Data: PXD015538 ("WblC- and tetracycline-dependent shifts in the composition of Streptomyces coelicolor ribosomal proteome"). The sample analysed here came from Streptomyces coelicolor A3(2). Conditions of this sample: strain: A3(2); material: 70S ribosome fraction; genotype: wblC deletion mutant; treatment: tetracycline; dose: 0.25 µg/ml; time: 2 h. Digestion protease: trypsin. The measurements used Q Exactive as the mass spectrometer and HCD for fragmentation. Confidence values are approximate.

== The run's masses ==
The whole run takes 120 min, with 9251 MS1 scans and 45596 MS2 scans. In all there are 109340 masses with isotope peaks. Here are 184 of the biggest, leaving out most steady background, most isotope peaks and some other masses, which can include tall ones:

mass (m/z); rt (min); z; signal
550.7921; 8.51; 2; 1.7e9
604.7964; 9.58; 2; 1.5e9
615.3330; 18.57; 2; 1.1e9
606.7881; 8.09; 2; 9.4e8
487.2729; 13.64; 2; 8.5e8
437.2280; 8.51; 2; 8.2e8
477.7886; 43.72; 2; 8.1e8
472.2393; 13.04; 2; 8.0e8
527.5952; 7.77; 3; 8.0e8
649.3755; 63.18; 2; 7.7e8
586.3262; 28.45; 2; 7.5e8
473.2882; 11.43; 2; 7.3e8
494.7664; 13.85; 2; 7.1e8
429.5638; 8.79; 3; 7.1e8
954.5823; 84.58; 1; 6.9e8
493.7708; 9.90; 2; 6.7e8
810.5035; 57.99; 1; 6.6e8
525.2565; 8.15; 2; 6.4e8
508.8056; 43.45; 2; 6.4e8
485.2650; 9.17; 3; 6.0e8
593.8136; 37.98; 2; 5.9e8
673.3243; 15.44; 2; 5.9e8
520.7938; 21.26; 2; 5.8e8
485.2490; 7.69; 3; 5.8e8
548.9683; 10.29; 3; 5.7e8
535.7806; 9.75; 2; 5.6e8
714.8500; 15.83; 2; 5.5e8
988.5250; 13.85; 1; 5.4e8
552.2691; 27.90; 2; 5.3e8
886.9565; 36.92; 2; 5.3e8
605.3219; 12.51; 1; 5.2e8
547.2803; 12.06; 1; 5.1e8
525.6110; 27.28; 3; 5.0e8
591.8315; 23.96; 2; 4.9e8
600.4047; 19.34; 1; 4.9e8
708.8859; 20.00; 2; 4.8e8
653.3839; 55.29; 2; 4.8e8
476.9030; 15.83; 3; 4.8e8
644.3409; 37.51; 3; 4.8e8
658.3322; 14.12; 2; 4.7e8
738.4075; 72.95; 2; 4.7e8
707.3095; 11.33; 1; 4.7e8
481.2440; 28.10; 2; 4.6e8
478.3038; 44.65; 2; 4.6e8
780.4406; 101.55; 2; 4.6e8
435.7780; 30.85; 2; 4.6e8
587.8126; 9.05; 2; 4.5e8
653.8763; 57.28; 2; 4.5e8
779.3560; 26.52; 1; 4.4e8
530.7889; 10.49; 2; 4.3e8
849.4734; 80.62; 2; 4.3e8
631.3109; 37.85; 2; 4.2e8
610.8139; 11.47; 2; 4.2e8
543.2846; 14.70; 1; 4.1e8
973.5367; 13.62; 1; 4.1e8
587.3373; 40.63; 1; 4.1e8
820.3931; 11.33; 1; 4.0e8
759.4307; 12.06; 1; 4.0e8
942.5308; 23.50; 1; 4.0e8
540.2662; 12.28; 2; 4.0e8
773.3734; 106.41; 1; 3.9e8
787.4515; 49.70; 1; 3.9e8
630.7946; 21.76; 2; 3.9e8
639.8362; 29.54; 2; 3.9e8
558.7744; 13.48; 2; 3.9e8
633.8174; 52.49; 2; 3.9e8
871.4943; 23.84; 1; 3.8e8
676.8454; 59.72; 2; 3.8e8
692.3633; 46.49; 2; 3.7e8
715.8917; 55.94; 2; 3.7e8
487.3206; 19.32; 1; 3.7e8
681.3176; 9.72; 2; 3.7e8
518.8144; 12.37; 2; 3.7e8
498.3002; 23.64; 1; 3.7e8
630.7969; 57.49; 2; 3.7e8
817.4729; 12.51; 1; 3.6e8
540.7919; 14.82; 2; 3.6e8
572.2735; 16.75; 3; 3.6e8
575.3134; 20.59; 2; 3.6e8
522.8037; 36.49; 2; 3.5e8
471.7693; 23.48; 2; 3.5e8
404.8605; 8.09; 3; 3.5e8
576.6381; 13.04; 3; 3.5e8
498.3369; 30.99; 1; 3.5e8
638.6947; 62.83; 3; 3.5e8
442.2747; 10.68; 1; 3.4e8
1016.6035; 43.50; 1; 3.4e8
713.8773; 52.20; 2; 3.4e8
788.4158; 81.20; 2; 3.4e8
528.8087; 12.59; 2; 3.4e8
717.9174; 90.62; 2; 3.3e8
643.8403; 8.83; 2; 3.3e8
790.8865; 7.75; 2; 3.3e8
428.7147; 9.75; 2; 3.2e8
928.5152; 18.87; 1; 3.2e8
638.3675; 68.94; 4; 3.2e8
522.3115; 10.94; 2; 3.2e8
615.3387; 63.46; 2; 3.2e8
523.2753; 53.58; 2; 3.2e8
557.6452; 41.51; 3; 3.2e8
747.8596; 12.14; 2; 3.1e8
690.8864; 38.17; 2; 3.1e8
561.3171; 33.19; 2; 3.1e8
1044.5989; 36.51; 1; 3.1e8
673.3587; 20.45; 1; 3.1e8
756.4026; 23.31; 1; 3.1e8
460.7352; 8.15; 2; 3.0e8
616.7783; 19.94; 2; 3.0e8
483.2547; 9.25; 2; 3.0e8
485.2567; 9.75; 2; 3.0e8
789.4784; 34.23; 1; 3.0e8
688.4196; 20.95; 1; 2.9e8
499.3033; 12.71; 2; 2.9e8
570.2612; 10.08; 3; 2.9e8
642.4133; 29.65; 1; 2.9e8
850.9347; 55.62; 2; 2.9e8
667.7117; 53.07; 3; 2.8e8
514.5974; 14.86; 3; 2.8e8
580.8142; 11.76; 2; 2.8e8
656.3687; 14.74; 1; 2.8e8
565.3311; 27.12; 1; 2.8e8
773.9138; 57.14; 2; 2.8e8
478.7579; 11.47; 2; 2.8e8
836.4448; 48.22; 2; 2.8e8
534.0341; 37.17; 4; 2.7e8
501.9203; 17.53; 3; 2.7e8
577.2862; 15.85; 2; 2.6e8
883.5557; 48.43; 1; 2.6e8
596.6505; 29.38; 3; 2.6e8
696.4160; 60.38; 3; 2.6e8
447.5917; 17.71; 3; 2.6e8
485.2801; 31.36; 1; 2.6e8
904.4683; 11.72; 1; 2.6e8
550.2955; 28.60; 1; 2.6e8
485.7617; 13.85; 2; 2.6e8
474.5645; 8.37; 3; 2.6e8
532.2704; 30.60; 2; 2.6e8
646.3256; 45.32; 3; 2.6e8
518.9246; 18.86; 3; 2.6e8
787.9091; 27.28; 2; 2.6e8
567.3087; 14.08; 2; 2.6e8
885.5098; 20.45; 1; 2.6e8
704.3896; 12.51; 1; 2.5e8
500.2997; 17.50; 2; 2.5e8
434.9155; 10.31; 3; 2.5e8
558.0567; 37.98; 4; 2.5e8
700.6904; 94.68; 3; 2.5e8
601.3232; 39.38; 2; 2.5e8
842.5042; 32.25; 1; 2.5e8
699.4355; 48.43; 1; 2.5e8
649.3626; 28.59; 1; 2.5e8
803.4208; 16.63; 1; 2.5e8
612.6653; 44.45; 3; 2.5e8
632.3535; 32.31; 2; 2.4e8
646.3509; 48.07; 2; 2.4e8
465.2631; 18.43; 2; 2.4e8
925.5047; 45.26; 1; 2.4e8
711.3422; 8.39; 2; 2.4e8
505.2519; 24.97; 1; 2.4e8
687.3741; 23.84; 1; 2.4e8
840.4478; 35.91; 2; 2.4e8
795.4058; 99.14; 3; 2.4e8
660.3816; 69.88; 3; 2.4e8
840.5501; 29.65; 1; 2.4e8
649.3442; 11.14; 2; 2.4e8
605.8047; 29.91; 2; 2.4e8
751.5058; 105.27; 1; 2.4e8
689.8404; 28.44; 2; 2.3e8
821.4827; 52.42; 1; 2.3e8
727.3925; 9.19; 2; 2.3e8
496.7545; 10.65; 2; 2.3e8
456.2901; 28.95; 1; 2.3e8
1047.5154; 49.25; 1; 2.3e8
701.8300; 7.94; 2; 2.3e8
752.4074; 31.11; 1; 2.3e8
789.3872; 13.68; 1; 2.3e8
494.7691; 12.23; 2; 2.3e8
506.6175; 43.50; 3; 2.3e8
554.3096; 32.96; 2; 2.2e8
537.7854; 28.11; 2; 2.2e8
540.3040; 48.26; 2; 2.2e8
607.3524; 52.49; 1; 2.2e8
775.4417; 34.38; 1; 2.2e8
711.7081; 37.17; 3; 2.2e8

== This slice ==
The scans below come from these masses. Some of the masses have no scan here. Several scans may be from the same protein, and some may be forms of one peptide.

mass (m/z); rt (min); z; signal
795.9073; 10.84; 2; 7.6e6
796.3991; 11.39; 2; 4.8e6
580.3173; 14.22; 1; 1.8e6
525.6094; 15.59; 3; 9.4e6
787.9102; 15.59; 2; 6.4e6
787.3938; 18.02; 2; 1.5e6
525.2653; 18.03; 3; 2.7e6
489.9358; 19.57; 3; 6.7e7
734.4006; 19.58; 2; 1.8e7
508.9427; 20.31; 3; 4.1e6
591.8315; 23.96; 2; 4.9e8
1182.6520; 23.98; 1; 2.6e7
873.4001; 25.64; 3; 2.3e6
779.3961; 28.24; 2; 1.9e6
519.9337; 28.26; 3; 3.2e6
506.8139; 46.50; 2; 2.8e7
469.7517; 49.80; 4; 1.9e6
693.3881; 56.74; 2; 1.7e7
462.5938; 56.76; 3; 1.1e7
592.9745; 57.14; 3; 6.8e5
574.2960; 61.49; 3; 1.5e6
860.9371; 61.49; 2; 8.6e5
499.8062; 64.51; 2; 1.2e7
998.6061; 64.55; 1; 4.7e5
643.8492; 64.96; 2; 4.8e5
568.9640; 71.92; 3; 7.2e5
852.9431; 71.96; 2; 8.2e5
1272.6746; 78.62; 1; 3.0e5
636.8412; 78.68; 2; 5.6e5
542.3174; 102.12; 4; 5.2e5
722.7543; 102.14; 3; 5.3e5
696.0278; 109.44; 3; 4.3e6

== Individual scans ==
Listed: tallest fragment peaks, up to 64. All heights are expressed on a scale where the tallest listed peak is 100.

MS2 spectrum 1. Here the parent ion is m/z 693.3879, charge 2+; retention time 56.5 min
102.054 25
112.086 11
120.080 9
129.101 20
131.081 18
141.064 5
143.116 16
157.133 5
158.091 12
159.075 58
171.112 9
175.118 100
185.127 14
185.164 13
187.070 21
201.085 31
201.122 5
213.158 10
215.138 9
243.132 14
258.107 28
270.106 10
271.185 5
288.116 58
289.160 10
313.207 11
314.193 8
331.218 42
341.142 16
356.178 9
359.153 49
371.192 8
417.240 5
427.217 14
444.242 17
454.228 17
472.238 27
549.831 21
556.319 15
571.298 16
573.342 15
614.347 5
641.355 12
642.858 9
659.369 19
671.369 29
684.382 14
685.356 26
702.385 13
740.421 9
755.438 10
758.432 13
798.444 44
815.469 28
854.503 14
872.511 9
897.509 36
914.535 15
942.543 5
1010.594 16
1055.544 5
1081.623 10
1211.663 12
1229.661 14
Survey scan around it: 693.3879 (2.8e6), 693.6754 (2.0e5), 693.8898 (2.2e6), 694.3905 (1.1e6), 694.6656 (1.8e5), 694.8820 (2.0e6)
What each peak is: 102.054 [Imm-E]; 112.086 [Imm-R-NH3]; 131.081 [a2]; 141.064 [b2-H2O]; 157.133 [int(AL-CO)]; 158.091 [y1-NH3]; 159.075 [b2]; 175.118 [y1]; 185.127 [int(AL)]; 185.164 [int(LV-CO)]; 187.070 [int(GE)]; 201.085 [int(EA)]; 213.158 [int(LV)]; 215.138 [int(IE-CO)]; 243.132 [int(IE)]; 258.107 [int(GEA)]; 270.106 [b3-H2O]; 288.116 [b3]; 313.207 [y2-H2O]; 314.193 [y2-NH3]; 331.218 [y2]; 341.142 [b4-H2O]; 359.153 [b4]; 371.192 [int(GEAL)]; 444.242 [a5]; 454.228 [b5-H2O]; 472.238 [b5]; 549.831 [y9²⁺]; 556.319 [y4-NH3]; 571.298 [b6]; 573.342 [y4]; 614.347 [y10²⁺]; 642.858 [y11²⁺]; 684.382 [b7]; 685.356 [y5-NH3]; 702.385 [y5]; 798.444 [y6-NH3]; 815.469 [y6]; 897.509 [y7-NH3]; 914.535 [y7]; 1010.594 [y8-NH3]; 1055.544 [b10]; 1081.623 [y9-NH3]; 1211.663 [b11]
Peptide: TGEALVIELERR, firm, 99%
Source protein: Small ribosomal subunit protein uS4 (rpsD, Q9KXP5)

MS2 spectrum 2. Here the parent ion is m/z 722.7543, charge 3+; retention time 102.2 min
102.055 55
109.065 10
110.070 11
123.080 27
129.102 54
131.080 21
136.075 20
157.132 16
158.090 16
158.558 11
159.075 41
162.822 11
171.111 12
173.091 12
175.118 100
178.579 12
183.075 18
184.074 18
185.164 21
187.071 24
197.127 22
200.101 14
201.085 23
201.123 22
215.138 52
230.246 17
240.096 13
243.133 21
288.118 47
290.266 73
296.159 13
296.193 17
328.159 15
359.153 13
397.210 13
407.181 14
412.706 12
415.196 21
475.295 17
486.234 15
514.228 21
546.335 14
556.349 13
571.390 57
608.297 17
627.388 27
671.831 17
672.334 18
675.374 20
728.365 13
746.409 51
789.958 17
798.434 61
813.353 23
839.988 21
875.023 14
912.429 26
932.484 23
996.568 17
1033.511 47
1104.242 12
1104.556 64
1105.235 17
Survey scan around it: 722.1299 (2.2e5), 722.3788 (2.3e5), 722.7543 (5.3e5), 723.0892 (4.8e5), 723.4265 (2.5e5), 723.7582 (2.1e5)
Compared with scan 1, this peptide measures about 780.48 Da heavier. Recurring here: scan 1's b2, b3, b4 and y1.
What each peak is: 102.055 [Imm-E]; 131.080 [a2]; 158.090 [y1-NH3]; 159.075 [b2]; 175.118 [y1]; 288.118 [b3]; 359.153 [b4]; 556.349 [y9²⁺]; 571.390 [y5]; 675.374 [b12-H2O²⁺]; 789.958 [y13-NH3²⁺]; 798.434 [b14²⁺]; 996.568 [b18²⁺]
Peptide: TGEALVIELERRLDALVLR, good, 90%
Source protein: Small ribosomal subunit protein uS4 (rpsD, Q9KXP5)

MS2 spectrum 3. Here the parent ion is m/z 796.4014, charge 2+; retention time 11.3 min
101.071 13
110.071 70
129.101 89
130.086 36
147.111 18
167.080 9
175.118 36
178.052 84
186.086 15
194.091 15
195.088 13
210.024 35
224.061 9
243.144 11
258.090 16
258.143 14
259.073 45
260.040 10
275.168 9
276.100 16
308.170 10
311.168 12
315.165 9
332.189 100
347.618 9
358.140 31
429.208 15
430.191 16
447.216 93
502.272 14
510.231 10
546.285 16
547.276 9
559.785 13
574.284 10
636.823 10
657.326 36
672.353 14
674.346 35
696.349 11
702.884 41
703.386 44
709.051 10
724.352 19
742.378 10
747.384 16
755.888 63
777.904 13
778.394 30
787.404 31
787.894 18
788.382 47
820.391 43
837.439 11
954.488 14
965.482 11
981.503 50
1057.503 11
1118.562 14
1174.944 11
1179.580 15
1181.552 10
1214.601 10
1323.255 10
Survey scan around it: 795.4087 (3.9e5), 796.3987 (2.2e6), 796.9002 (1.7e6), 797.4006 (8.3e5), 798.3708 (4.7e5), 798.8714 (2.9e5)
What each peak is: 101.071 [a1]; 110.071 [Imm-H]; 129.101 [y1-H2O]; 130.086 [y1-NH3]; 147.111 [y1]; 186.086 [int(GQ)]; 195.088 [int(HG)]; 258.090 [b2-H2O]; 258.143 [y2-NH3]; 259.073 [b2-NH3]; 275.168 [y2]; 276.100 [b2]; 308.170 [int(GHI)]; 311.168 [b3-CH4SO]; 315.165 [y3-NH3]; 332.189 [y3]; 358.140 [b3-NH3]; 429.208 [y4-H2O]; 430.191 [y4-NH3]; 447.216 [y4]; 546.285 [y5]; 559.785 [y10²⁺]; 674.346 [y6]; 981.503 [y9]; 1118.562 [y10]
Peptide: QM[Oxidation]VVHGHIQVN[Deamidated]GQK, firm, 99%
Source protein: Small ribosomal subunit protein uS4 (rpsD, Q9KXP5)

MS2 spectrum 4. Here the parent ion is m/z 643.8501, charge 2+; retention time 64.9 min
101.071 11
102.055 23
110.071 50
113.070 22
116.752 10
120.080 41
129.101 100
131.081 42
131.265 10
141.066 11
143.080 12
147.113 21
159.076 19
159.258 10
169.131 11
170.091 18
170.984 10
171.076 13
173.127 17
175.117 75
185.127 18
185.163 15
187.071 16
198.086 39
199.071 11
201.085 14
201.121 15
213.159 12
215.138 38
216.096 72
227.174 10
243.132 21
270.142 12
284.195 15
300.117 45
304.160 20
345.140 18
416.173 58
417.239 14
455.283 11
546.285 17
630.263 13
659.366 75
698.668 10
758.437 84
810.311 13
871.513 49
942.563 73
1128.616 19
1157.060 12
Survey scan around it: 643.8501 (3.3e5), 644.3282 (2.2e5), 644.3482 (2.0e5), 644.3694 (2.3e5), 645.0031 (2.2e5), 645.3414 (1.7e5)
What each peak is: 102.055 [Imm-E]; 131.081 [a1]; 159.076 [b1]; 175.117 [y1]; 185.127 [int(AL)]; 185.163 [int(LV-CO)]; 187.071 [int(GE)]; 198.086 [b2-H2O]; 201.085 [int(EA)]; 213.159 [int(LV)]; 215.138 [int(IE-CO)]; 216.096 [b2]; 243.132 [int(IE)]; 284.195 [int(ALV)]; 304.160 [y2]; 345.140 [b3]; 416.173 [b4]; 417.239 [y3]; 455.283 [int(LVIE)]; 546.285 [y4]; 659.366 [y5]; 758.437 [y6]; 871.513 [y7]; 942.563 [y8]; 1128.616 [y10]
Peptide: [Carbamidomethyl]-TGEALVIELER, good, 90%
Source protein: Small ribosomal subunit protein uS4 (rpsD, Q9KXP5)

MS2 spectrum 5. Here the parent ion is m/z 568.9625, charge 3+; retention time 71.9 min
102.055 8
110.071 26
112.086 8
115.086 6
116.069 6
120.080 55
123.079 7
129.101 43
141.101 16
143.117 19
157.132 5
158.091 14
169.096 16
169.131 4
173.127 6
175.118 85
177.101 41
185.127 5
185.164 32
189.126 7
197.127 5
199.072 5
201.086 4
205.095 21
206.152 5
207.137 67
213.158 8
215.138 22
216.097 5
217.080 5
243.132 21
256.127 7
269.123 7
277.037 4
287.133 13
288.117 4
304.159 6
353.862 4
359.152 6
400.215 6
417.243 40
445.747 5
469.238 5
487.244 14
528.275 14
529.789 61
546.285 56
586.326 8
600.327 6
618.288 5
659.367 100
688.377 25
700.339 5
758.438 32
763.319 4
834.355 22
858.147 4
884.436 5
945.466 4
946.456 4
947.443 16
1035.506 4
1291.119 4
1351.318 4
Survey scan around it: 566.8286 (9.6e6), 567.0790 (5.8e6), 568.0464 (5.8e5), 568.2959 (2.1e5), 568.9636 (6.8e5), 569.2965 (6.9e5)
Against scan 4, the neutral mass is about 418.18 Da heavier. Shared peaks include that scan's y1, y2, y3, y4, y5 and y6. Shifted by that mass: scan 4's b3 to 763.319 (b7 here), b4 to 834.355 (b8 here).
What each peak is: 102.055 [Imm-E]; 112.086 [Imm-R-NH3]; 158.091 [y1-NH3]; 175.118 [y1]; 199.072 [b2-H2O]; 217.080 [b2]; 287.133 [y2-NH3]; 288.117 [int(TGE)]; 304.159 [y2]; 359.152 [int(TGEA)]; 400.215 [y3-NH3]; 417.243 [y3]; 528.275 [y4-H2O]; 546.285 [y4]; 659.367 [y5]; 758.438 [y6]; 763.319 [b7]; 834.355 [b8]; 947.443 [b9]
Peptide: TN[Deamidated]MKTGEALVIELER, good, 90%
Source protein: Small ribosomal subunit protein uS4 (rpsD, Q9KXP5)

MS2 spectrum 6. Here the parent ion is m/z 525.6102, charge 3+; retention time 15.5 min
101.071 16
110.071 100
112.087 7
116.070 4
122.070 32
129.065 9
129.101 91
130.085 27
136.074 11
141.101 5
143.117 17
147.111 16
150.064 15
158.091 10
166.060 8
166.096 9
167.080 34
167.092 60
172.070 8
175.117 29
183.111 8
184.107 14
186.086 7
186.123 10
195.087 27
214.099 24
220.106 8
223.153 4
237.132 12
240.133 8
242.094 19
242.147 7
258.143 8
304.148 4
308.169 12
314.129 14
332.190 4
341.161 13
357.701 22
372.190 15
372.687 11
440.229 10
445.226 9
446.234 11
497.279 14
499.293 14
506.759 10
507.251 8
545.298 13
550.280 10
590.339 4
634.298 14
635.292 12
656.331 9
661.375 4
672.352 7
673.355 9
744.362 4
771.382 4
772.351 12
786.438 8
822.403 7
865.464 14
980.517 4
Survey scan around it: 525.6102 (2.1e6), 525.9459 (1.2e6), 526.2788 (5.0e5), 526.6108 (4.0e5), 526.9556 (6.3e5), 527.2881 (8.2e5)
What each peak is: 101.071 [a1]; 110.071 [Imm-H]; 129.101 [y1-H2O]; 130.085 [y1-NH3]; 147.111 [y1]; 242.094 [b2-H2O]; 258.143 [y2-NH3]; 308.169 [int(GHI)]; 332.190 [y3]; 341.161 [b3-H2O]; 440.229 [b4-H2O]; 445.226 [int(HGHI)]; 446.234 [y4]; 506.759 [b9-H2O²⁺]; 507.251 [b9-NH3²⁺]; 545.298 [y5]; 635.292 [b6-NH3]; 656.331 [y6-NH3]; 673.355 [y6]; 772.351 [b7-NH3]; 786.438 [y7]; 980.517 [y9]
Peptide: QMVVHGHIQVNGQK, firm, 99%
Source protein: Small ribosomal subunit protein uS4 (rpsD, Q9KXP5)

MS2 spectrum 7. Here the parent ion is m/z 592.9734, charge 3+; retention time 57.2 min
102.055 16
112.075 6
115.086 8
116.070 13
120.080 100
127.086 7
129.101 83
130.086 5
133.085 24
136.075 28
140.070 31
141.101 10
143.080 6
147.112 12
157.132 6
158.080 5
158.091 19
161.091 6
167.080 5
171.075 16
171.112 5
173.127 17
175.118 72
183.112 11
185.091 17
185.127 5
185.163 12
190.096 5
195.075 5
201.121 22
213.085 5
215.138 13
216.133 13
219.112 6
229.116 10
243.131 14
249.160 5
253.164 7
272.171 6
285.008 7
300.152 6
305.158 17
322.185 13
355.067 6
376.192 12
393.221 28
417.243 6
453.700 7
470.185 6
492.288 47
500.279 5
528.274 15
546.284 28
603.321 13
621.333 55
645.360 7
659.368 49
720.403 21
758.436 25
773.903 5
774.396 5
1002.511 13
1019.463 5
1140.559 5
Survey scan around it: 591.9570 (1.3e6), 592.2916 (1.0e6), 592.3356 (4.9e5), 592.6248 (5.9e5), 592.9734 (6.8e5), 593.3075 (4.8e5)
What each peak is: 102.055 [Imm-E]; 158.091 [y1-NH3]; 175.118 [y1]; 417.243 [y3]; 453.700 [b8²⁺]; 528.274 [y4-H2O]; 546.284 [y4]; 659.368 [y5]; 758.436 [y6]
Peptide: [Carbamidomethyl]-TNM[Oxidation]KTGEALVIELER, speculative, 25%; or TNM[Oxidation]K[Carbamidomethyl]TGEALVIELER, speculative, 10%
These differ only in where the modification sits.
Source protein: Small ribosomal subunit protein uS4 (rpsD, Q9KXP5), if the peptide is right

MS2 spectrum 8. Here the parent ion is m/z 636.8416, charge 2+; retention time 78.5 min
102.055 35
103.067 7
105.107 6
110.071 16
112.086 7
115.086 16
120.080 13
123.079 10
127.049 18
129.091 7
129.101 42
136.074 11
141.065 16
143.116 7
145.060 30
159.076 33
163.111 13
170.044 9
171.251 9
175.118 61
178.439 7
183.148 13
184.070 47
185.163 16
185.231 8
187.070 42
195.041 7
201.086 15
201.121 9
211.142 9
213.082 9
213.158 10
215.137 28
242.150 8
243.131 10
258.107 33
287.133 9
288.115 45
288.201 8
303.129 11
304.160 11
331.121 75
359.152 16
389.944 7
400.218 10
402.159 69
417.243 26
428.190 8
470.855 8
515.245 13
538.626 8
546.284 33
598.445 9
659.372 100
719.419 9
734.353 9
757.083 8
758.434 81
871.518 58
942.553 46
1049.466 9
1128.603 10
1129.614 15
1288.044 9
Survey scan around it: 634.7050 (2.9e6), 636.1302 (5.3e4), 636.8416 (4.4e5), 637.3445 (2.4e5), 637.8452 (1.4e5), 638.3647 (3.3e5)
Compared with scan 4, the neutral mass is about 14.02 Da lighter. Shared peaks include scan 4's y1, y2, y3, y4, y5, y6, y7 and y8. Moved by the same mass: that scan's b1 to 145.060, b3 to 331.121, b4 to 402.159.
What each peak is: 102.055 [Imm-E]; 112.086 [Imm-R-NH3]; 145.060 [b1]; 159.076 [int(GE-CO)]; 175.118 [y1]; 184.070 [b2-H2O]; 185.163 [int(LV-CO)]; 187.070 [int(GE)]; 201.086 [int(EA)]; 213.158 [int(LV)]; 215.137 [int(IE-CO)]; 243.131 [int(IE)]; 258.107 [int(GEA)]; 287.133 [y2-NH3]; 303.129 [a3]; 304.160 [y2]; 331.121 [b3]; 400.218 [y3-NH3]; 402.159 [b4]; 417.243 [y3]; 515.245 [b5]; 546.284 [y4]; 659.372 [y5]; 758.434 [y6]; 871.518 [y7]; 942.553 [y8]
Peptide: [Carbamyl]-TGEALVIELER, good, 90%
Source protein: Small ribosomal subunit protein uS4 (rpsD, Q9KXP5)

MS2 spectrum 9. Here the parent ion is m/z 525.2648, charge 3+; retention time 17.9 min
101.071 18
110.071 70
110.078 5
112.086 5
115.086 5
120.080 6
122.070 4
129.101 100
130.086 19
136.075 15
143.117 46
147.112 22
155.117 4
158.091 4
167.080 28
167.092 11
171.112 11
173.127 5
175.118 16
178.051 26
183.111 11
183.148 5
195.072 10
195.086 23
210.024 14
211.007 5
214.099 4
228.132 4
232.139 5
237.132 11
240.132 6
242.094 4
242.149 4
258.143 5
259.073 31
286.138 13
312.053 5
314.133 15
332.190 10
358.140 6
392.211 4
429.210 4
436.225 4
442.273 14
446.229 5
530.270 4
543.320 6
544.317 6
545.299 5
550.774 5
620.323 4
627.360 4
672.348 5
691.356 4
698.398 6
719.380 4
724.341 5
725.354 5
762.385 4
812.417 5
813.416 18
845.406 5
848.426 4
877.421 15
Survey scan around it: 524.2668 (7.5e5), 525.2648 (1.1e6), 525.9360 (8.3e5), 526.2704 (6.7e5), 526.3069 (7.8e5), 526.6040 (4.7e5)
Relative to scan 6, the neutral mass is about 1.04 Da lighter. Recurring here: that scan's y1, y3, y4 and y5.
What each peak is: 101.071 [Imm-Q]; 110.071 [Imm-H]; 129.101 [y1-H2O]; 130.086 [y1-NH3]; 147.112 [y1]; 258.143 [y2-NH3]; 259.073 [b2]; 332.190 [y3]; 358.140 [b3]; 429.210 [y4-NH3]; 436.225 [int(GHIQ)]; 446.229 [y4]; 530.270 [b5-CH4SO]; 545.299 [y5]; 550.774 [y10-NH3²⁺]; 724.341 [b7-CH4SO]
Peptide: [Gln->pyro-Glu]-QM[Oxidation]VVHGHIQVNGQK, good, 90%
Source protein: Small ribosomal subunit protein uS4 (rpsD, Q9KXP5)

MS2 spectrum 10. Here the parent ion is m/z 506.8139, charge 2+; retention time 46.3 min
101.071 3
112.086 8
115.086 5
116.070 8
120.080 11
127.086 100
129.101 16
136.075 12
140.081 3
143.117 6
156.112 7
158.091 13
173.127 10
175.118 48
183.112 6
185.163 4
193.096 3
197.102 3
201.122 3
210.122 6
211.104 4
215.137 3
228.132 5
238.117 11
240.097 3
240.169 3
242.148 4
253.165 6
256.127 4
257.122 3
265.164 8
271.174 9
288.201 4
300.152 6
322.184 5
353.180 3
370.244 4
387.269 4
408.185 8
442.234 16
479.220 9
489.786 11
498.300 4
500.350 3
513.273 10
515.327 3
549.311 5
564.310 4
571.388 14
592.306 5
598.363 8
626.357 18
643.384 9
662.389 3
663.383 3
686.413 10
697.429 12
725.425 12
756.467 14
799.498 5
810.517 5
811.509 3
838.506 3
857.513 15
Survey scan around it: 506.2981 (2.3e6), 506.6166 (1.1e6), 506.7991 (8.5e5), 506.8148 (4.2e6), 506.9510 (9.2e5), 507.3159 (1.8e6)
What each peak is: 112.086 [Imm-R-NH3]; 158.091 [y1-NH3]; 175.118 [y1]; 271.174 [y2-NH3]; 288.201 [y2]; 300.152 [int(LDA)]; 370.244 [y3-NH3]; 387.269 [y3]; 442.234 [b3]; 498.300 [parent-NH3²⁺]; 500.350 [y4]; 513.273 [b4]; 571.388 [y5]; 598.363 [a5]; 626.357 [b5]; 686.413 [y6]; 697.429 [a6]; 725.425 [b6]; 799.498 [y7]; 810.517 [a7]; 838.506 [b7]
Peptide: [Carbamidomethyl]-RLDALVLR, good, 85%
Source protein: Small ribosomal subunit protein uS4 (rpsD, Q9KXP5)

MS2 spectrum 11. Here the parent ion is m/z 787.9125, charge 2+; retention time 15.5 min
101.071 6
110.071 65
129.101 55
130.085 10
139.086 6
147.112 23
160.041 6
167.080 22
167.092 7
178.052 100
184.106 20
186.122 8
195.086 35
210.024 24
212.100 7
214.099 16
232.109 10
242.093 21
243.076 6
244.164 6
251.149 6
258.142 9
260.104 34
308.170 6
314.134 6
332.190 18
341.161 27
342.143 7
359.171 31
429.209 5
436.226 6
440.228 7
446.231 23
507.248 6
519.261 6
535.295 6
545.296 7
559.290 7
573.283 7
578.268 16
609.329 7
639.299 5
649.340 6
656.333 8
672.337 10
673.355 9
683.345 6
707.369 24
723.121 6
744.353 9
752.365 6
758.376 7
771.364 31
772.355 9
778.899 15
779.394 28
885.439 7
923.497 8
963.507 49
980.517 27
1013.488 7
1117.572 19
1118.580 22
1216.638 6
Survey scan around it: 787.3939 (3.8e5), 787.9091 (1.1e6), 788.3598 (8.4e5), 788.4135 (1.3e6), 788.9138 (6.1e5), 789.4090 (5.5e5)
The same neutral mass as scan 6, in a different charge state and at about the same time. Shared peaks include scan 6's y1, y3, y4, y5, y6 and y9.
What each peak is: 101.071 [a1]; 110.071 [Imm-H]; 129.101 [y1-H2O]; 130.085 [y1-NH3]; 147.112 [y1]; 167.092 [int(HG-CO)]; 195.086 [int(HG)]; 232.109 [a2]; 242.093 [b2-H2O]; 243.076 [b2-NH3]; 251.149 [int(HI)]; 258.142 [y2-NH3]; 260.104 [b2]; 308.170 [int(GHI)]; 332.190 [y3]; 341.161 [b3-H2O]; 342.143 [b3-NH3]; 359.171 [b3]; 429.209 [y4-NH3]; 436.226 [int(GHIQ)]; 440.228 [b4-H2O]; 446.231 [y4]; 507.248 [b9-NH3²⁺]; 545.296 [y5]; 559.290 [y10²⁺]; 578.268 [b5-NH3]; 656.333 [y6-NH3]; 673.355 [y6]; 771.364 [b7-H2O]; 778.899 [parent-H2O²⁺]; 779.394 [parent-NH3²⁺]; 923.497 [y8]; 980.517 [y9]; 1013.488 [b9-NH3]; 1117.572 [y10]; 1118.580 [y10 iso1]; 1216.638 [y11]
Peptide: QMVVHGHIQVNGQK, firm, 99%
Source protein: Small ribosomal subunit protein uS4 (rpsD, Q9KXP5)

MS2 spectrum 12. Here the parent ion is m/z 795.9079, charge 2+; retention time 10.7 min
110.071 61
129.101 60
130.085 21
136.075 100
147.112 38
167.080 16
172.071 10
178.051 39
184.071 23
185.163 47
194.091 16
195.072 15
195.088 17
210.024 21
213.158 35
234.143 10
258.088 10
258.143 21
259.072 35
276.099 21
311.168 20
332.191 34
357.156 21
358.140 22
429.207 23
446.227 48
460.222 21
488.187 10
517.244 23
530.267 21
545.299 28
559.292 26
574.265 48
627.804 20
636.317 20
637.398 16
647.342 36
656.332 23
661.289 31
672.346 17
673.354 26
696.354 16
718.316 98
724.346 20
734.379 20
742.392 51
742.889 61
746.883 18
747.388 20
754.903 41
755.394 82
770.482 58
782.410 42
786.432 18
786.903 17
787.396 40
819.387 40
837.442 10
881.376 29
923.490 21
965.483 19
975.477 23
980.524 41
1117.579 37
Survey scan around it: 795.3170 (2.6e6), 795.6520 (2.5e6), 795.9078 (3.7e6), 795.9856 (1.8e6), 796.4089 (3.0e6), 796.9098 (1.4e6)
Against scan 3, the neutral mass is about 0.99 Da lighter. The peaks in common include scan 3's b2, y1 and y3. Moved by the same mass: scan 3's y4 to 446.227, y5 to 545.299, y6 to 673.354, y9 to 980.524, y10 to 1117.579.
What each peak is: 110.071 [Imm-H]; 129.101 [y1-H2O]; 130.085 [y1-NH3]; 147.112 [y1]; 258.088 [b2-H2O]; 258.143 [y2-NH3]; 259.072 [b2-NH3]; 276.099 [b2]; 311.168 [b3-CH4SO]; 332.191 [y3]; 357.156 [b3-H2O]; 358.140 [b3-NH3]; 429.207 [y4-NH3]; 446.227 [y4]; 545.299 [y5]; 559.292 [y10²⁺]; 656.332 [y6-NH3]; 673.354 [y6]; 786.432 [y7]; 786.903 [parent-H2O²⁺]; 787.396 [parent-NH3²⁺]; 923.490 [y8]; 980.524 [y9]; 1117.579 [y10]
Peptide: QM[Oxidation]VVHGHIQVNGQK, firm, 99%
Source protein: Small ribosomal subunit protein uS4 (rpsD, Q9KXP5)

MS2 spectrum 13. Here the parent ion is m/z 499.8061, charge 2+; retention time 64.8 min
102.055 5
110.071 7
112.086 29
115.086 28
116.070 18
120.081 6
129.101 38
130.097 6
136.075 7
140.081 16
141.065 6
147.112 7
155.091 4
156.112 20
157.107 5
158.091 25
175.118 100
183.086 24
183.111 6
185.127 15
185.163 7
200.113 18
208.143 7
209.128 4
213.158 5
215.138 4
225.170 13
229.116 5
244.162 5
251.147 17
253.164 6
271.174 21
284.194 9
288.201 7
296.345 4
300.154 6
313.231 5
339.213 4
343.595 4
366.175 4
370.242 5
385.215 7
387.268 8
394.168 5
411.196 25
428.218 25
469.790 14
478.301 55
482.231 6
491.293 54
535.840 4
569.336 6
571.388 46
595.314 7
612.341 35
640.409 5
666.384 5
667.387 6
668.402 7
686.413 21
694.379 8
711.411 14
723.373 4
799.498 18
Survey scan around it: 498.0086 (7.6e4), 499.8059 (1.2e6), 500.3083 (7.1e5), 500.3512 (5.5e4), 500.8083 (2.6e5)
Against scan 10, the neutral mass is about 14.02 Da lighter. The peaks in common include scan 10's y1, y2, y3, y5, y6 and y7. Shifted by that mass: that scan's b3 to 428.218, b5 to 612.341, b6 to 711.411.
What each peak is: 112.086 [Imm-R-NH3]; 157.107 [y1-H2O]; 158.091 [y1-NH3]; 175.118 [y1]; 185.127 [int(AL)]; 185.163 [int(LV-CO)]; 200.113 [b1]; 213.158 [int(LV)]; 229.116 [int(LD)]; 271.174 [y2-NH3]; 284.194 [int(ALV)]; 288.201 [y2]; 300.154 [int(LDA)]; 370.242 [y3-NH3]; 387.268 [y3]; 411.196 [b3-NH3]; 428.218 [b3]; 482.231 [b4-NH3]; 491.293 [parent-NH3²⁺]; 571.388 [y5]; 595.314 [b5-NH3]; 612.341 [b5]; 668.402 [y6-H2O]; 686.413 [y6]; 694.379 [b6-NH3]; 711.411 [b6]; 799.498 [y7]
Peptide: [Carbamyl]-RLDALVLR, good, 90%
Source protein: Small ribosomal subunit protein uS4 (rpsD, Q9KXP5)

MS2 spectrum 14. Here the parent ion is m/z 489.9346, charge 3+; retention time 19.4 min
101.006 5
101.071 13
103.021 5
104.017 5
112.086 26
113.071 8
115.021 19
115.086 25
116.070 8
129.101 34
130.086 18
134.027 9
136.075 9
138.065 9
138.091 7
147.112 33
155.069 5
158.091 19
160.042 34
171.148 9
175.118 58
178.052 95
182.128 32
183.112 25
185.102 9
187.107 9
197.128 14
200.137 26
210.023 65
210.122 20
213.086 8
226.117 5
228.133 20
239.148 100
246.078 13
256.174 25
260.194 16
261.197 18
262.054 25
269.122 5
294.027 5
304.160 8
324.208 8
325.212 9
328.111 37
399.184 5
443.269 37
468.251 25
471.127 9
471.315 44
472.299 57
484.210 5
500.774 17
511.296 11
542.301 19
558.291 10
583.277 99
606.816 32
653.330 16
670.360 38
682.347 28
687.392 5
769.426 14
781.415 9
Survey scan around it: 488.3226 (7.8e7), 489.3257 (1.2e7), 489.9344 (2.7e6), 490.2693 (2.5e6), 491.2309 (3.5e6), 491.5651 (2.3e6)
What each peak is: 101.071 [Imm-Q]; 112.086 [Imm-R-NH3]; 158.091 [y1-NH3]; 175.118 [y1]; 226.117 [b4-NH3²⁺]; 239.148 [b2-NH3]; 256.174 [b2]; 304.160 [y2]; 328.111 [int(PDD)]; 443.269 [y7²⁺]; 468.251 [b4]; 484.210 [int(RPDD)]; 500.774 [y8²⁺]; 542.301 [y4-NH3]; 558.291 [y9²⁺]; 583.277 [b5]; 606.816 [y10²⁺]; 670.360 [y5-NH3]; 682.347 [b6]; 687.392 [y5]; 769.426 [y6-NH3]; 781.415 [b7]
Peptide: VRPDDVVQVRER, firm, 99%
Source protein: Small ribosomal subunit protein uS4 (rpsD, Q9KXP5)

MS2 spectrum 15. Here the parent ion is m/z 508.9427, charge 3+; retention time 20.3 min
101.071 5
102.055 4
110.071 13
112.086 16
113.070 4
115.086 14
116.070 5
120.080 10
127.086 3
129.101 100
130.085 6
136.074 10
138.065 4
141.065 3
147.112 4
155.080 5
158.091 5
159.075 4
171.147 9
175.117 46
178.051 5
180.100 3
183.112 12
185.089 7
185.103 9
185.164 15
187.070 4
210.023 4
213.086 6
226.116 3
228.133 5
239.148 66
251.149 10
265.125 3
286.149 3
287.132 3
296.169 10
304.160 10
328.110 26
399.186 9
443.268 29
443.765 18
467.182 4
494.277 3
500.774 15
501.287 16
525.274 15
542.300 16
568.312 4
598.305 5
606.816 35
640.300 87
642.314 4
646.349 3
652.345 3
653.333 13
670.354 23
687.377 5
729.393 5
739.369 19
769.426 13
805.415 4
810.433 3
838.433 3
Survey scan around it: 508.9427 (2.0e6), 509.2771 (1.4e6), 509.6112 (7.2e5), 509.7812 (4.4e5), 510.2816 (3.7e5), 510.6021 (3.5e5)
Compared with scan 14, the neutral mass is about 57.02 Da heavier. Recurring here: scan 14's y1, y2, y5, y7²⁺, y8²⁺ and y10²⁺. Moved by the same mass: that scan's b4 to 525.274, b5 to 640.300, b6 to 739.369, b7 to 838.433.
What each peak is: 101.071 [Imm-Q]; 102.055 [Imm-E]; 112.086 [Imm-R-NH3]; 129.101 [a1]; 158.091 [y1-NH3]; 175.117 [y1]; 185.089 [int(PD-CO)]; 213.086 [int(PD)]; 228.133 [int(VQ)]; 286.149 [y2-H2O]; 287.132 [y2-NH3]; 296.169 [b2-NH3]; 304.160 [y2]; 328.110 [int(PDD)]; 443.268 [y7²⁺]; 500.774 [y8²⁺]; 525.274 [b4]; 542.300 [y4-NH3]; 598.305 [y10-NH3²⁺]; 606.816 [y10²⁺]; 640.300 [b5]; 670.354 [y5-NH3]; 687.377 [y5]; 739.369 [b6]; 769.426 [y6-NH3]; 838.433 [b7]
Peptide: [Carbamidomethyl]-VRPDDVVQVRER, fair, 65%
Source protein: Small ribosomal subunit protein uS4 (rpsD, Q9KXP5), if the peptide is right

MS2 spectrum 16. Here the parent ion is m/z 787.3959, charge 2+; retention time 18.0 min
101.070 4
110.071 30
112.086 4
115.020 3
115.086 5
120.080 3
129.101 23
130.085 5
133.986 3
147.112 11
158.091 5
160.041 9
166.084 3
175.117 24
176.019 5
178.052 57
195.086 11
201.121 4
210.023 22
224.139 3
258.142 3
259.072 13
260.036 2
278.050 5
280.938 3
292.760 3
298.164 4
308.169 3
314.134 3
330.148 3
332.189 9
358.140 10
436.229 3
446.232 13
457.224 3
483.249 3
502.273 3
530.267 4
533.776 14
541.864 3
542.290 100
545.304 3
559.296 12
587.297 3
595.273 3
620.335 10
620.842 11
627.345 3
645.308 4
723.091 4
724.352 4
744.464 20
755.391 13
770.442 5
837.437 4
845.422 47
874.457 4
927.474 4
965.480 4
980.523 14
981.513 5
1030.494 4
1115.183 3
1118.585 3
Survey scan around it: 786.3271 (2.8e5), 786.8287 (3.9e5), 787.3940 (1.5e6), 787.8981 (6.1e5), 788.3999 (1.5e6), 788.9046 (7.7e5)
Same neutral mass as scan 9, in a different charge state and at about the same time. The peaks in common include scan 9's b2, b3, y1, y3, y4 and y5.
What each peak is: 101.070 [Imm-Q]; 110.071 [Imm-H]; 129.101 [y1-H2O]; 130.085 [y1-NH3]; 147.112 [y1]; 258.142 [y2-NH3]; 259.072 [b2]; 308.169 [int(GHI)]; 330.148 [a3]; 332.189 [y3]; 358.140 [b3]; 436.229 [int(GHIQ)]; 446.232 [y4]; 530.267 [b5-CH4SO]; 545.304 [y5]; 559.296 [y10²⁺]; 724.352 [b7-CH4SO]; 755.391 [parent-CH4SO²⁺]; 980.523 [y9]
Peptide: [Gln->pyro-Glu]-QM[Oxidation]VVHGHIQVNGQK, firm, 99%
Source protein: Small ribosomal subunit protein uS4 (rpsD, Q9KXP5)

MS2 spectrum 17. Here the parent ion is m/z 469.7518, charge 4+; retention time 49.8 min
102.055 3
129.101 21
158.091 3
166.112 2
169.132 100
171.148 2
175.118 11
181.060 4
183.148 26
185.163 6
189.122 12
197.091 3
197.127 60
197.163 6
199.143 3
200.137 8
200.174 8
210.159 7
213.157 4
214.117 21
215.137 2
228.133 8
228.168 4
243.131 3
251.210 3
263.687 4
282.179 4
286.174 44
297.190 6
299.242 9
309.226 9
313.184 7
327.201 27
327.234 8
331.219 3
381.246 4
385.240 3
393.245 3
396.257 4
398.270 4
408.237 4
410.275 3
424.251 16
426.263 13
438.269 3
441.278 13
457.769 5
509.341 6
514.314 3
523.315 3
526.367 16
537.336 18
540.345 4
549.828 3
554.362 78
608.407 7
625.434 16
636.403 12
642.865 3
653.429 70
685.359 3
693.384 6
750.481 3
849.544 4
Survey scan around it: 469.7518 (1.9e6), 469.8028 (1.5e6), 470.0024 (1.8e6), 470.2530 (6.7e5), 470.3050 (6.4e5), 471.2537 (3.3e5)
Compared with scan 1, the neutral mass is about 490.22 Da heavier. Recurring here: scan 1's y1, y2, y9²⁺ and y11²⁺.
What each peak is: 102.055 [Imm-E]; 158.091 [y1-NH3]; 166.112 [y2²⁺]; 175.118 [y1]; 331.219 [y2]; 408.237 [y6²⁺]; 457.769 [y7²⁺]; 514.314 [y8²⁺]; 549.828 [y9²⁺]; 642.865 [y11²⁺]; 685.359 [y5-NH3]; 693.384 [y12²⁺]
Peptide: TNM[Oxidation]KTGEALVIELERR, good, 90%
Source protein: Small ribosomal subunit protein uS4 (rpsD, Q9KXP5)
Likely interfering peptide: KVVNIVPVA/2 at m/z 469.80, with 189.122 [y2]; 228.168 [b2]; 286.174 [y3]; 327.234 [b3]; 385.240 [y4]; 441.278 [b4]; 554.362 [b5]; 653.429 [b6]; 750.481 [b7]; 849.544 [b8]

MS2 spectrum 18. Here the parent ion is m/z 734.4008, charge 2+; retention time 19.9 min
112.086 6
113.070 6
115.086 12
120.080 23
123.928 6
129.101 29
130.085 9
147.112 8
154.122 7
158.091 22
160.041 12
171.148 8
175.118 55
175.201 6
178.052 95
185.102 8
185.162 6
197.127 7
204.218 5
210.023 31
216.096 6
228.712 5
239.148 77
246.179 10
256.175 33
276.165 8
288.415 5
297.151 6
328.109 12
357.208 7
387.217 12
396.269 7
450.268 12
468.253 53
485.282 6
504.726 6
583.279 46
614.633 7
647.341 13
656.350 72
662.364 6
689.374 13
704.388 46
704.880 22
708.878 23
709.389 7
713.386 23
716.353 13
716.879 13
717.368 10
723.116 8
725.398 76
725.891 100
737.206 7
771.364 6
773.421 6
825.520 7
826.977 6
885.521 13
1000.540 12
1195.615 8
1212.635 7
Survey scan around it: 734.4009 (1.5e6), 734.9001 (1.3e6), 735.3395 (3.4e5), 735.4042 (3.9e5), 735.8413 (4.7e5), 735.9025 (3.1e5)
The same neutral mass as scan 14, at another charge. The peaks in common include scan 14's b2, b4, b5 and y1.
What each peak is: 112.086 [Imm-R-NH3]; 158.091 [y1-NH3]; 175.118 [y1]; 239.148 [b2-NH3]; 256.175 [b2]; 328.109 [int(PDD)]; 468.253 [b4]; 583.279 [b5]; 647.341 [b11²⁺]; 725.398 [parent-H2O²⁺]; 725.891 [parent-NH3²⁺]; 885.521 [y7]; 1000.540 [y8]; 1212.635 [y10]
Peptide: VRPDDVVQVRER, good, 90%
Source protein: Small ribosomal subunit protein uS4 (rpsD, Q9KXP5)

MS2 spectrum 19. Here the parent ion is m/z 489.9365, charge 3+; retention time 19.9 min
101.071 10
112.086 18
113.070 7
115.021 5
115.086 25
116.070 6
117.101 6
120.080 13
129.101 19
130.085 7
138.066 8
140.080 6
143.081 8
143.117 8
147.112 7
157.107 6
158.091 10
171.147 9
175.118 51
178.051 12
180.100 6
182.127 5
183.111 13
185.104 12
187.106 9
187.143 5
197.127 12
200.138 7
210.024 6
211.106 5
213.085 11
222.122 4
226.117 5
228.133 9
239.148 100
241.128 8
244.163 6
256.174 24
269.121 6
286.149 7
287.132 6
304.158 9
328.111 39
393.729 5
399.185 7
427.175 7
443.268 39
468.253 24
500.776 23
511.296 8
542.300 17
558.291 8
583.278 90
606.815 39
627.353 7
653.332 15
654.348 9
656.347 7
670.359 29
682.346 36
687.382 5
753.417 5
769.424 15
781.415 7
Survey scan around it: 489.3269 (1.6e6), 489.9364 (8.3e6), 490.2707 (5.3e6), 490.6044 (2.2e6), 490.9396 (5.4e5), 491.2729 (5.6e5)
The same neutral mass as scan 18, at another charge and at about the same time. The peaks in common include scan 18's b2, b4, b5 and y1.
What each peak is: 101.071 [Imm-Q]; 112.086 [Imm-R-NH3]; 120.080 [b2-NH3²⁺]; 157.107 [y1-H2O]; 158.091 [y1-NH3]; 175.118 [y1]; 200.138 [int(VQ-CO)]; 213.085 [int(PD)]; 222.122 [y3-NH3²⁺]; 226.117 [b4-NH3²⁺]; 228.133 [int(VQ)]; 239.148 [b2-NH3]; 256.174 [b2]; 286.149 [y2-H2O]; 287.132 [y2-NH3]; 304.158 [y2]; 328.111 [int(PDD)]; 393.729 [y6²⁺]; 427.175 [int(PDDV)]; 443.268 [y7²⁺]; 468.253 [b4]; 500.776 [y8²⁺]; 542.300 [y4-NH3]; 558.291 [y9²⁺]; 583.278 [b5]; 606.815 [y10²⁺]; 654.348 [a6]; 670.359 [y5-NH3]; 682.346 [b6]; 687.382 [y5]; 753.417 [a7]; 769.424 [y6-NH3]; 781.415 [b7]
Peptide: VRPDDVVQVRER, firm, 99%
Source protein: Small ribosomal subunit protein uS4 (rpsD, Q9KXP5)

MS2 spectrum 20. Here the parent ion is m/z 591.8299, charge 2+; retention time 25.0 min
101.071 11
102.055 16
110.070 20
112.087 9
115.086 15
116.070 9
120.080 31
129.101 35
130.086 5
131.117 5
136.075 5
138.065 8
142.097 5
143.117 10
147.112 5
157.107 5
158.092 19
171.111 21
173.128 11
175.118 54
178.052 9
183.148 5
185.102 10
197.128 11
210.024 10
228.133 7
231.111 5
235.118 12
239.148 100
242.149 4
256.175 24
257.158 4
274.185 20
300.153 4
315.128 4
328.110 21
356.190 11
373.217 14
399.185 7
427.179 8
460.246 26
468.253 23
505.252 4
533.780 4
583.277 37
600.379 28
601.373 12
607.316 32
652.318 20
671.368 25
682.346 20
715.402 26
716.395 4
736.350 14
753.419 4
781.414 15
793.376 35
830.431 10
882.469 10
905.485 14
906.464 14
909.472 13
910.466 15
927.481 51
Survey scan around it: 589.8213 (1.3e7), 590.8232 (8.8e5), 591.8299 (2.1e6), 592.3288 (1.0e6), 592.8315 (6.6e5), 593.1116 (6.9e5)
Against scan 14, this peptide measures about 285.14 Da lighter. The peaks in common include that scan's b2, b4, b5, b6, b7 and y1.
What each peak is: 101.071 [Imm-Q]; 112.087 [Imm-R-NH3]; 157.107 [y1-H2O]; 158.092 [y1-NH3]; 175.118 [y1]; 228.133 [int(VQ)]; 239.148 [b2-NH3]; 256.175 [b2]; 257.158 [y2-NH3]; 274.185 [y2]; 328.110 [int(PDD)]; 427.179 [int(PDDV)]; 468.253 [b4]; 533.780 [y9-NH3²⁺]; 583.277 [b5]; 600.379 [y5]; 682.346 [b6]; 715.402 [y6]; 753.419 [a7]; 781.414 [b7]; 830.431 [y7]; 909.472 [b8]; 927.481 [y8]
Peptide: VRPDDVVQVR, firm, 99%
Source protein: Small ribosomal subunit protein uS4 (rpsD, Q9KXP5)

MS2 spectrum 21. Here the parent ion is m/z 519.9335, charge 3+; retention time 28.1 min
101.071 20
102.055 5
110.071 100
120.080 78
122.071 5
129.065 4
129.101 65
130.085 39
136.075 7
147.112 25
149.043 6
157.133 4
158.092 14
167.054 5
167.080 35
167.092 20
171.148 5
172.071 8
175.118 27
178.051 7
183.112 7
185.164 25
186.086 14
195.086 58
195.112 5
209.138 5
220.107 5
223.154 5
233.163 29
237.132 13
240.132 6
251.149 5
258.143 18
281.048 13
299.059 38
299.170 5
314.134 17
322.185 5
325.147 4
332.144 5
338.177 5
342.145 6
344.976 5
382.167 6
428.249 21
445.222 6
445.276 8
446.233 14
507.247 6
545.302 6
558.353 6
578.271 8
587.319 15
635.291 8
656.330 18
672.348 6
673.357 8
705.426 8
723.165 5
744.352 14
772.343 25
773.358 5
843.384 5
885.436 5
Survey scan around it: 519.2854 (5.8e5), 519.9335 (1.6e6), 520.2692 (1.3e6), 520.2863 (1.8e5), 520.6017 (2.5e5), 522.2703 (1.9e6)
Against scan 9, this peptide measures about 15.99 Da lighter. Recurring here: that scan's y1, y4 and y5. Moved by the same mass: scan 9's b3 to 342.145.
What each peak is: 101.071 [Imm-Q]; 110.071 [Imm-H]; 129.101 [y1-H2O]; 130.085 [y1-NH3]; 147.112 [y1]; 258.143 [y2-NH3]; 332.144 [int(HGH)]; 342.145 [b3]; 446.233 [y4]; 507.247 [b9²⁺]; 545.302 [y5]; 578.271 [b5]; 635.291 [b6]; 656.330 [y6-NH3]; 673.357 [y6]; 744.352 [a7]; 772.343 [b7]; 885.436 [b8]
Peptide: [Gln->pyro-Glu]-QMVVHGHIQVNGQK, firm, 99%
Source protein: Small ribosomal subunit protein uS4 (rpsD, Q9KXP5)

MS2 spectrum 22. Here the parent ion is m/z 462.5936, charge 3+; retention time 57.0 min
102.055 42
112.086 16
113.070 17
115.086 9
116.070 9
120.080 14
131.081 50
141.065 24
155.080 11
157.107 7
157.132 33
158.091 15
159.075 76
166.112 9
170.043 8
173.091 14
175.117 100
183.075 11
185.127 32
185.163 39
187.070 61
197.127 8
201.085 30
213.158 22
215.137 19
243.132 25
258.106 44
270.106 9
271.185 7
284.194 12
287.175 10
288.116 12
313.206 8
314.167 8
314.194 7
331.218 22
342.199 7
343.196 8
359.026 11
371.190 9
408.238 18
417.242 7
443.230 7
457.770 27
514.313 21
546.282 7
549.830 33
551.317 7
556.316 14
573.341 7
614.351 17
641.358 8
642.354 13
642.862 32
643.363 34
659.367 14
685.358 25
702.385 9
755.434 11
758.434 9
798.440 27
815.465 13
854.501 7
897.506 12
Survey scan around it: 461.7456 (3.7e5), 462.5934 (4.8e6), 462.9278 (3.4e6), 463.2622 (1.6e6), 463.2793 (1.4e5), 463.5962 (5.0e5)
Same neutral mass as scan 1, at another charge and at about the same time. The peaks in common include that scan's y1, y2, y4, y5, y6, y9²⁺, y10²⁺ and y11²⁺.
What each peak is: 102.055 [Imm-E]; 112.086 [Imm-R-NH3]; 131.081 [a2]; 141.065 [b2-H2O]; 157.107 [y1-H2O]; 157.132 [int(AL-CO)]; 158.091 [y1-NH3]; 159.075 [b2]; 166.112 [y2²⁺]; 173.091 [int(EA-CO)]; 175.117 [y1]; 183.075 [int(EA-H2O)]; 185.127 [int(AL)]; 185.163 [int(LV-CO)]; 187.070 [int(GE)]; 201.085 [int(EA)]; 213.158 [int(LV)]; 215.137 [int(IE-CO)]; 243.132 [int(IE)]; 258.106 [int(GEA)]; 270.106 [b3-H2O]; 284.194 [int(ALV)]; 287.175 [y4²⁺]; 288.116 [b3]; 313.206 [y2-H2O]; 314.167 [int(EAL)]; 314.194 [y2-NH3]; 331.218 [y2]; 342.199 [int(VIE)]; 371.190 [int(GEAL)]; 408.238 [y6²⁺]; 443.230 [y3-NH3]; 457.770 [y7²⁺]; 514.313 [y8²⁺]; 549.830 [y9²⁺]; 556.316 [y4-NH3]; 573.341 [y4]; 614.351 [y10²⁺]; 642.862 [y11²⁺]; 643.363 [y11²⁺ iso1]; 685.358 [y5-NH3]; 702.385 [y5]; 798.440 [y6-NH3]; 815.465 [y6]; 897.506 [y7-NH3]
Peptide: TGEALVIELERR, firm, 99%
Source protein: Small ribosomal subunit protein uS4 (rpsD, Q9KXP5)

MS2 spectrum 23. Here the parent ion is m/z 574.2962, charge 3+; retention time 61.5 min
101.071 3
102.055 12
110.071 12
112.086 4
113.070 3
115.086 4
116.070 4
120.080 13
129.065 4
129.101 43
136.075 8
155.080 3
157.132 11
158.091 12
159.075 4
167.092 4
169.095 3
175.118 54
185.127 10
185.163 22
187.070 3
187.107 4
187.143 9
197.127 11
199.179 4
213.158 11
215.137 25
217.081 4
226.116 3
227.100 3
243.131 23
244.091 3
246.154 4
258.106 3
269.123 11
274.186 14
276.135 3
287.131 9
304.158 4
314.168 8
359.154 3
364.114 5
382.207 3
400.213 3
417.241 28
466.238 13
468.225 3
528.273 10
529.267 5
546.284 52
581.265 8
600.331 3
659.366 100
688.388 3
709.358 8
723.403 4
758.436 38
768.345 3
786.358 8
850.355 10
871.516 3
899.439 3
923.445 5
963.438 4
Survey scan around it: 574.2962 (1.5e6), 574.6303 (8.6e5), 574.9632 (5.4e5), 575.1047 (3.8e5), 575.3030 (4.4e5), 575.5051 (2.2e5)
Relative to scan 5, this peptide measures about 16.00 Da heavier. Shared peaks include that scan's b2, y1, y2, y3, y4, y5 and y6. Shifted by that mass: scan 5's b8 to 850.355, b9 to 963.438.
What each peak is: 102.055 [Imm-E]; 112.086 [Imm-R-NH3]; 157.132 [int(AL-CO)]; 158.091 [y1-NH3]; 159.075 [int(TG)]; 175.118 [y1]; 185.127 [int(AL)]; 185.163 [int(LV-CO)]; 187.070 [int(GE)]; 213.158 [int(LV)]; 215.137 [int(IE-CO)]; 217.081 [b2]; 243.131 [int(IE)]; 258.106 [int(GEA)]; 276.135 [int(M[Oxidation]K)]; 287.131 [y2-NH3]; 304.158 [y2]; 314.168 [int(EAL)]; 359.154 [int(TGEA)]; 364.114 [b3]; 400.213 [y3-NH3]; 417.241 [y3]; 528.273 [y4-H2O]; 546.284 [y4]; 659.366 [y5]; 709.358 [b13²⁺]; 758.436 [y6]; 786.358 [b8-CH4SO]; 850.355 [b8]; 871.516 [y7]; 899.439 [b9-CH4SO]; 963.438 [b9]
Peptide: TN[Deamidated]M[Oxidation]KTGEALVIELER, firm, 98%
Source protein: Small ribosomal subunit protein uS4 (rpsD, Q9KXP5)

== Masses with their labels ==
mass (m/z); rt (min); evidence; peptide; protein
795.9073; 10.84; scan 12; QM[Oxidation]VVHGHIQVNGQK; rpsD
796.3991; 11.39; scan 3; QM[Oxidation]VVHGHIQVN[Deamidated]GQK; rpsD
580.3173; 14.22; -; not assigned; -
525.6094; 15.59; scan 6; QMVVHGHIQVNGQK; rpsD
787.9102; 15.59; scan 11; QMVVHGHIQVNGQK; rpsD
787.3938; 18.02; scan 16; [Gln->pyro-Glu]-QM[Oxidation]VVHGHIQVNGQK; rpsD
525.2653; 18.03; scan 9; [Gln->pyro-Glu]-QM[Oxidation]VVHGHIQVNGQK; rpsD
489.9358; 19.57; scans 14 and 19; VRPDDVVQVRER; rpsD
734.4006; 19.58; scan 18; VRPDDVVQVRER; rpsD
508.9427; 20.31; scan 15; [Carbamidomethyl]-VRPDDVVQVRER (uncertain); rpsD, if the peptide is right
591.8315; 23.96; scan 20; VRPDDVVQVR; rpsD
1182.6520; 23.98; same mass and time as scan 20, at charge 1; VRPDDVVQVR; rpsD
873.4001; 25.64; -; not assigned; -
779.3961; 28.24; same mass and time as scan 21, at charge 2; [Gln->pyro-Glu]-QMVVHGHIQVNGQK; rpsD
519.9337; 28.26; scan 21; [Gln->pyro-Glu]-QMVVHGHIQVNGQK; rpsD
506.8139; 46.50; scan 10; [Carbamidomethyl]-RLDALVLR; rpsD
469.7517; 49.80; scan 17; TNM[Oxidation]KTGEALVIELERR; rpsD
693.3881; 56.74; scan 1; TGEALVIELERR; rpsD
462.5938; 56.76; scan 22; TGEALVIELERR; rpsD
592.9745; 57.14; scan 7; [Carbamidomethyl]-TNM[Oxidation]KTGEALVIELER (only a guess); rpsD, if the peptide is right
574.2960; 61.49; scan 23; TN[Deamidated]M[Oxidation]KTGEALVIELER; rpsD
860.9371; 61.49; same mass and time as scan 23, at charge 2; TN[Deamidated]M[Oxidation]KTGEALVIELER; rpsD
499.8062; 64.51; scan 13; [Carbamyl]-RLDALVLR; rpsD
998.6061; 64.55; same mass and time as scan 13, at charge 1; [Carbamyl]-RLDALVLR; rpsD
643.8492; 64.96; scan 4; [Carbamidomethyl]-TGEALVIELER; rpsD
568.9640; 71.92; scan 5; TN[Deamidated]MKTGEALVIELER; rpsD
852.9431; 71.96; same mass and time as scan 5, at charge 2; TN[Deamidated]MKTGEALVIELER; rpsD
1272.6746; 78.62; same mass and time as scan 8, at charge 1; [Carbamyl]-TGEALVIELER; rpsD
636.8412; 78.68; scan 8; [Carbamyl]-TGEALVIELER; rpsD
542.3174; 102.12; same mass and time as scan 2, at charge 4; TGEALVIELERRLDALVLR; rpsD
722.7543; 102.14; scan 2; TGEALVIELERRLDALVLR; rpsD
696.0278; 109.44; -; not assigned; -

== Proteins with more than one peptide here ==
- Scans 1, 2, 3, 4, 5, 6, 8, 9, 10, 11, 12, 13, 14, 16, 17, 18, 19, 20, 21, 22 and 23: 9 peptides of Small ribosomal subunit protein uS4 (rpsD, Q9KXP5). These scans cover residues 78-100, 112-125 and 133-144 of its 204 residues. Scans 7 and 15 may belong here too.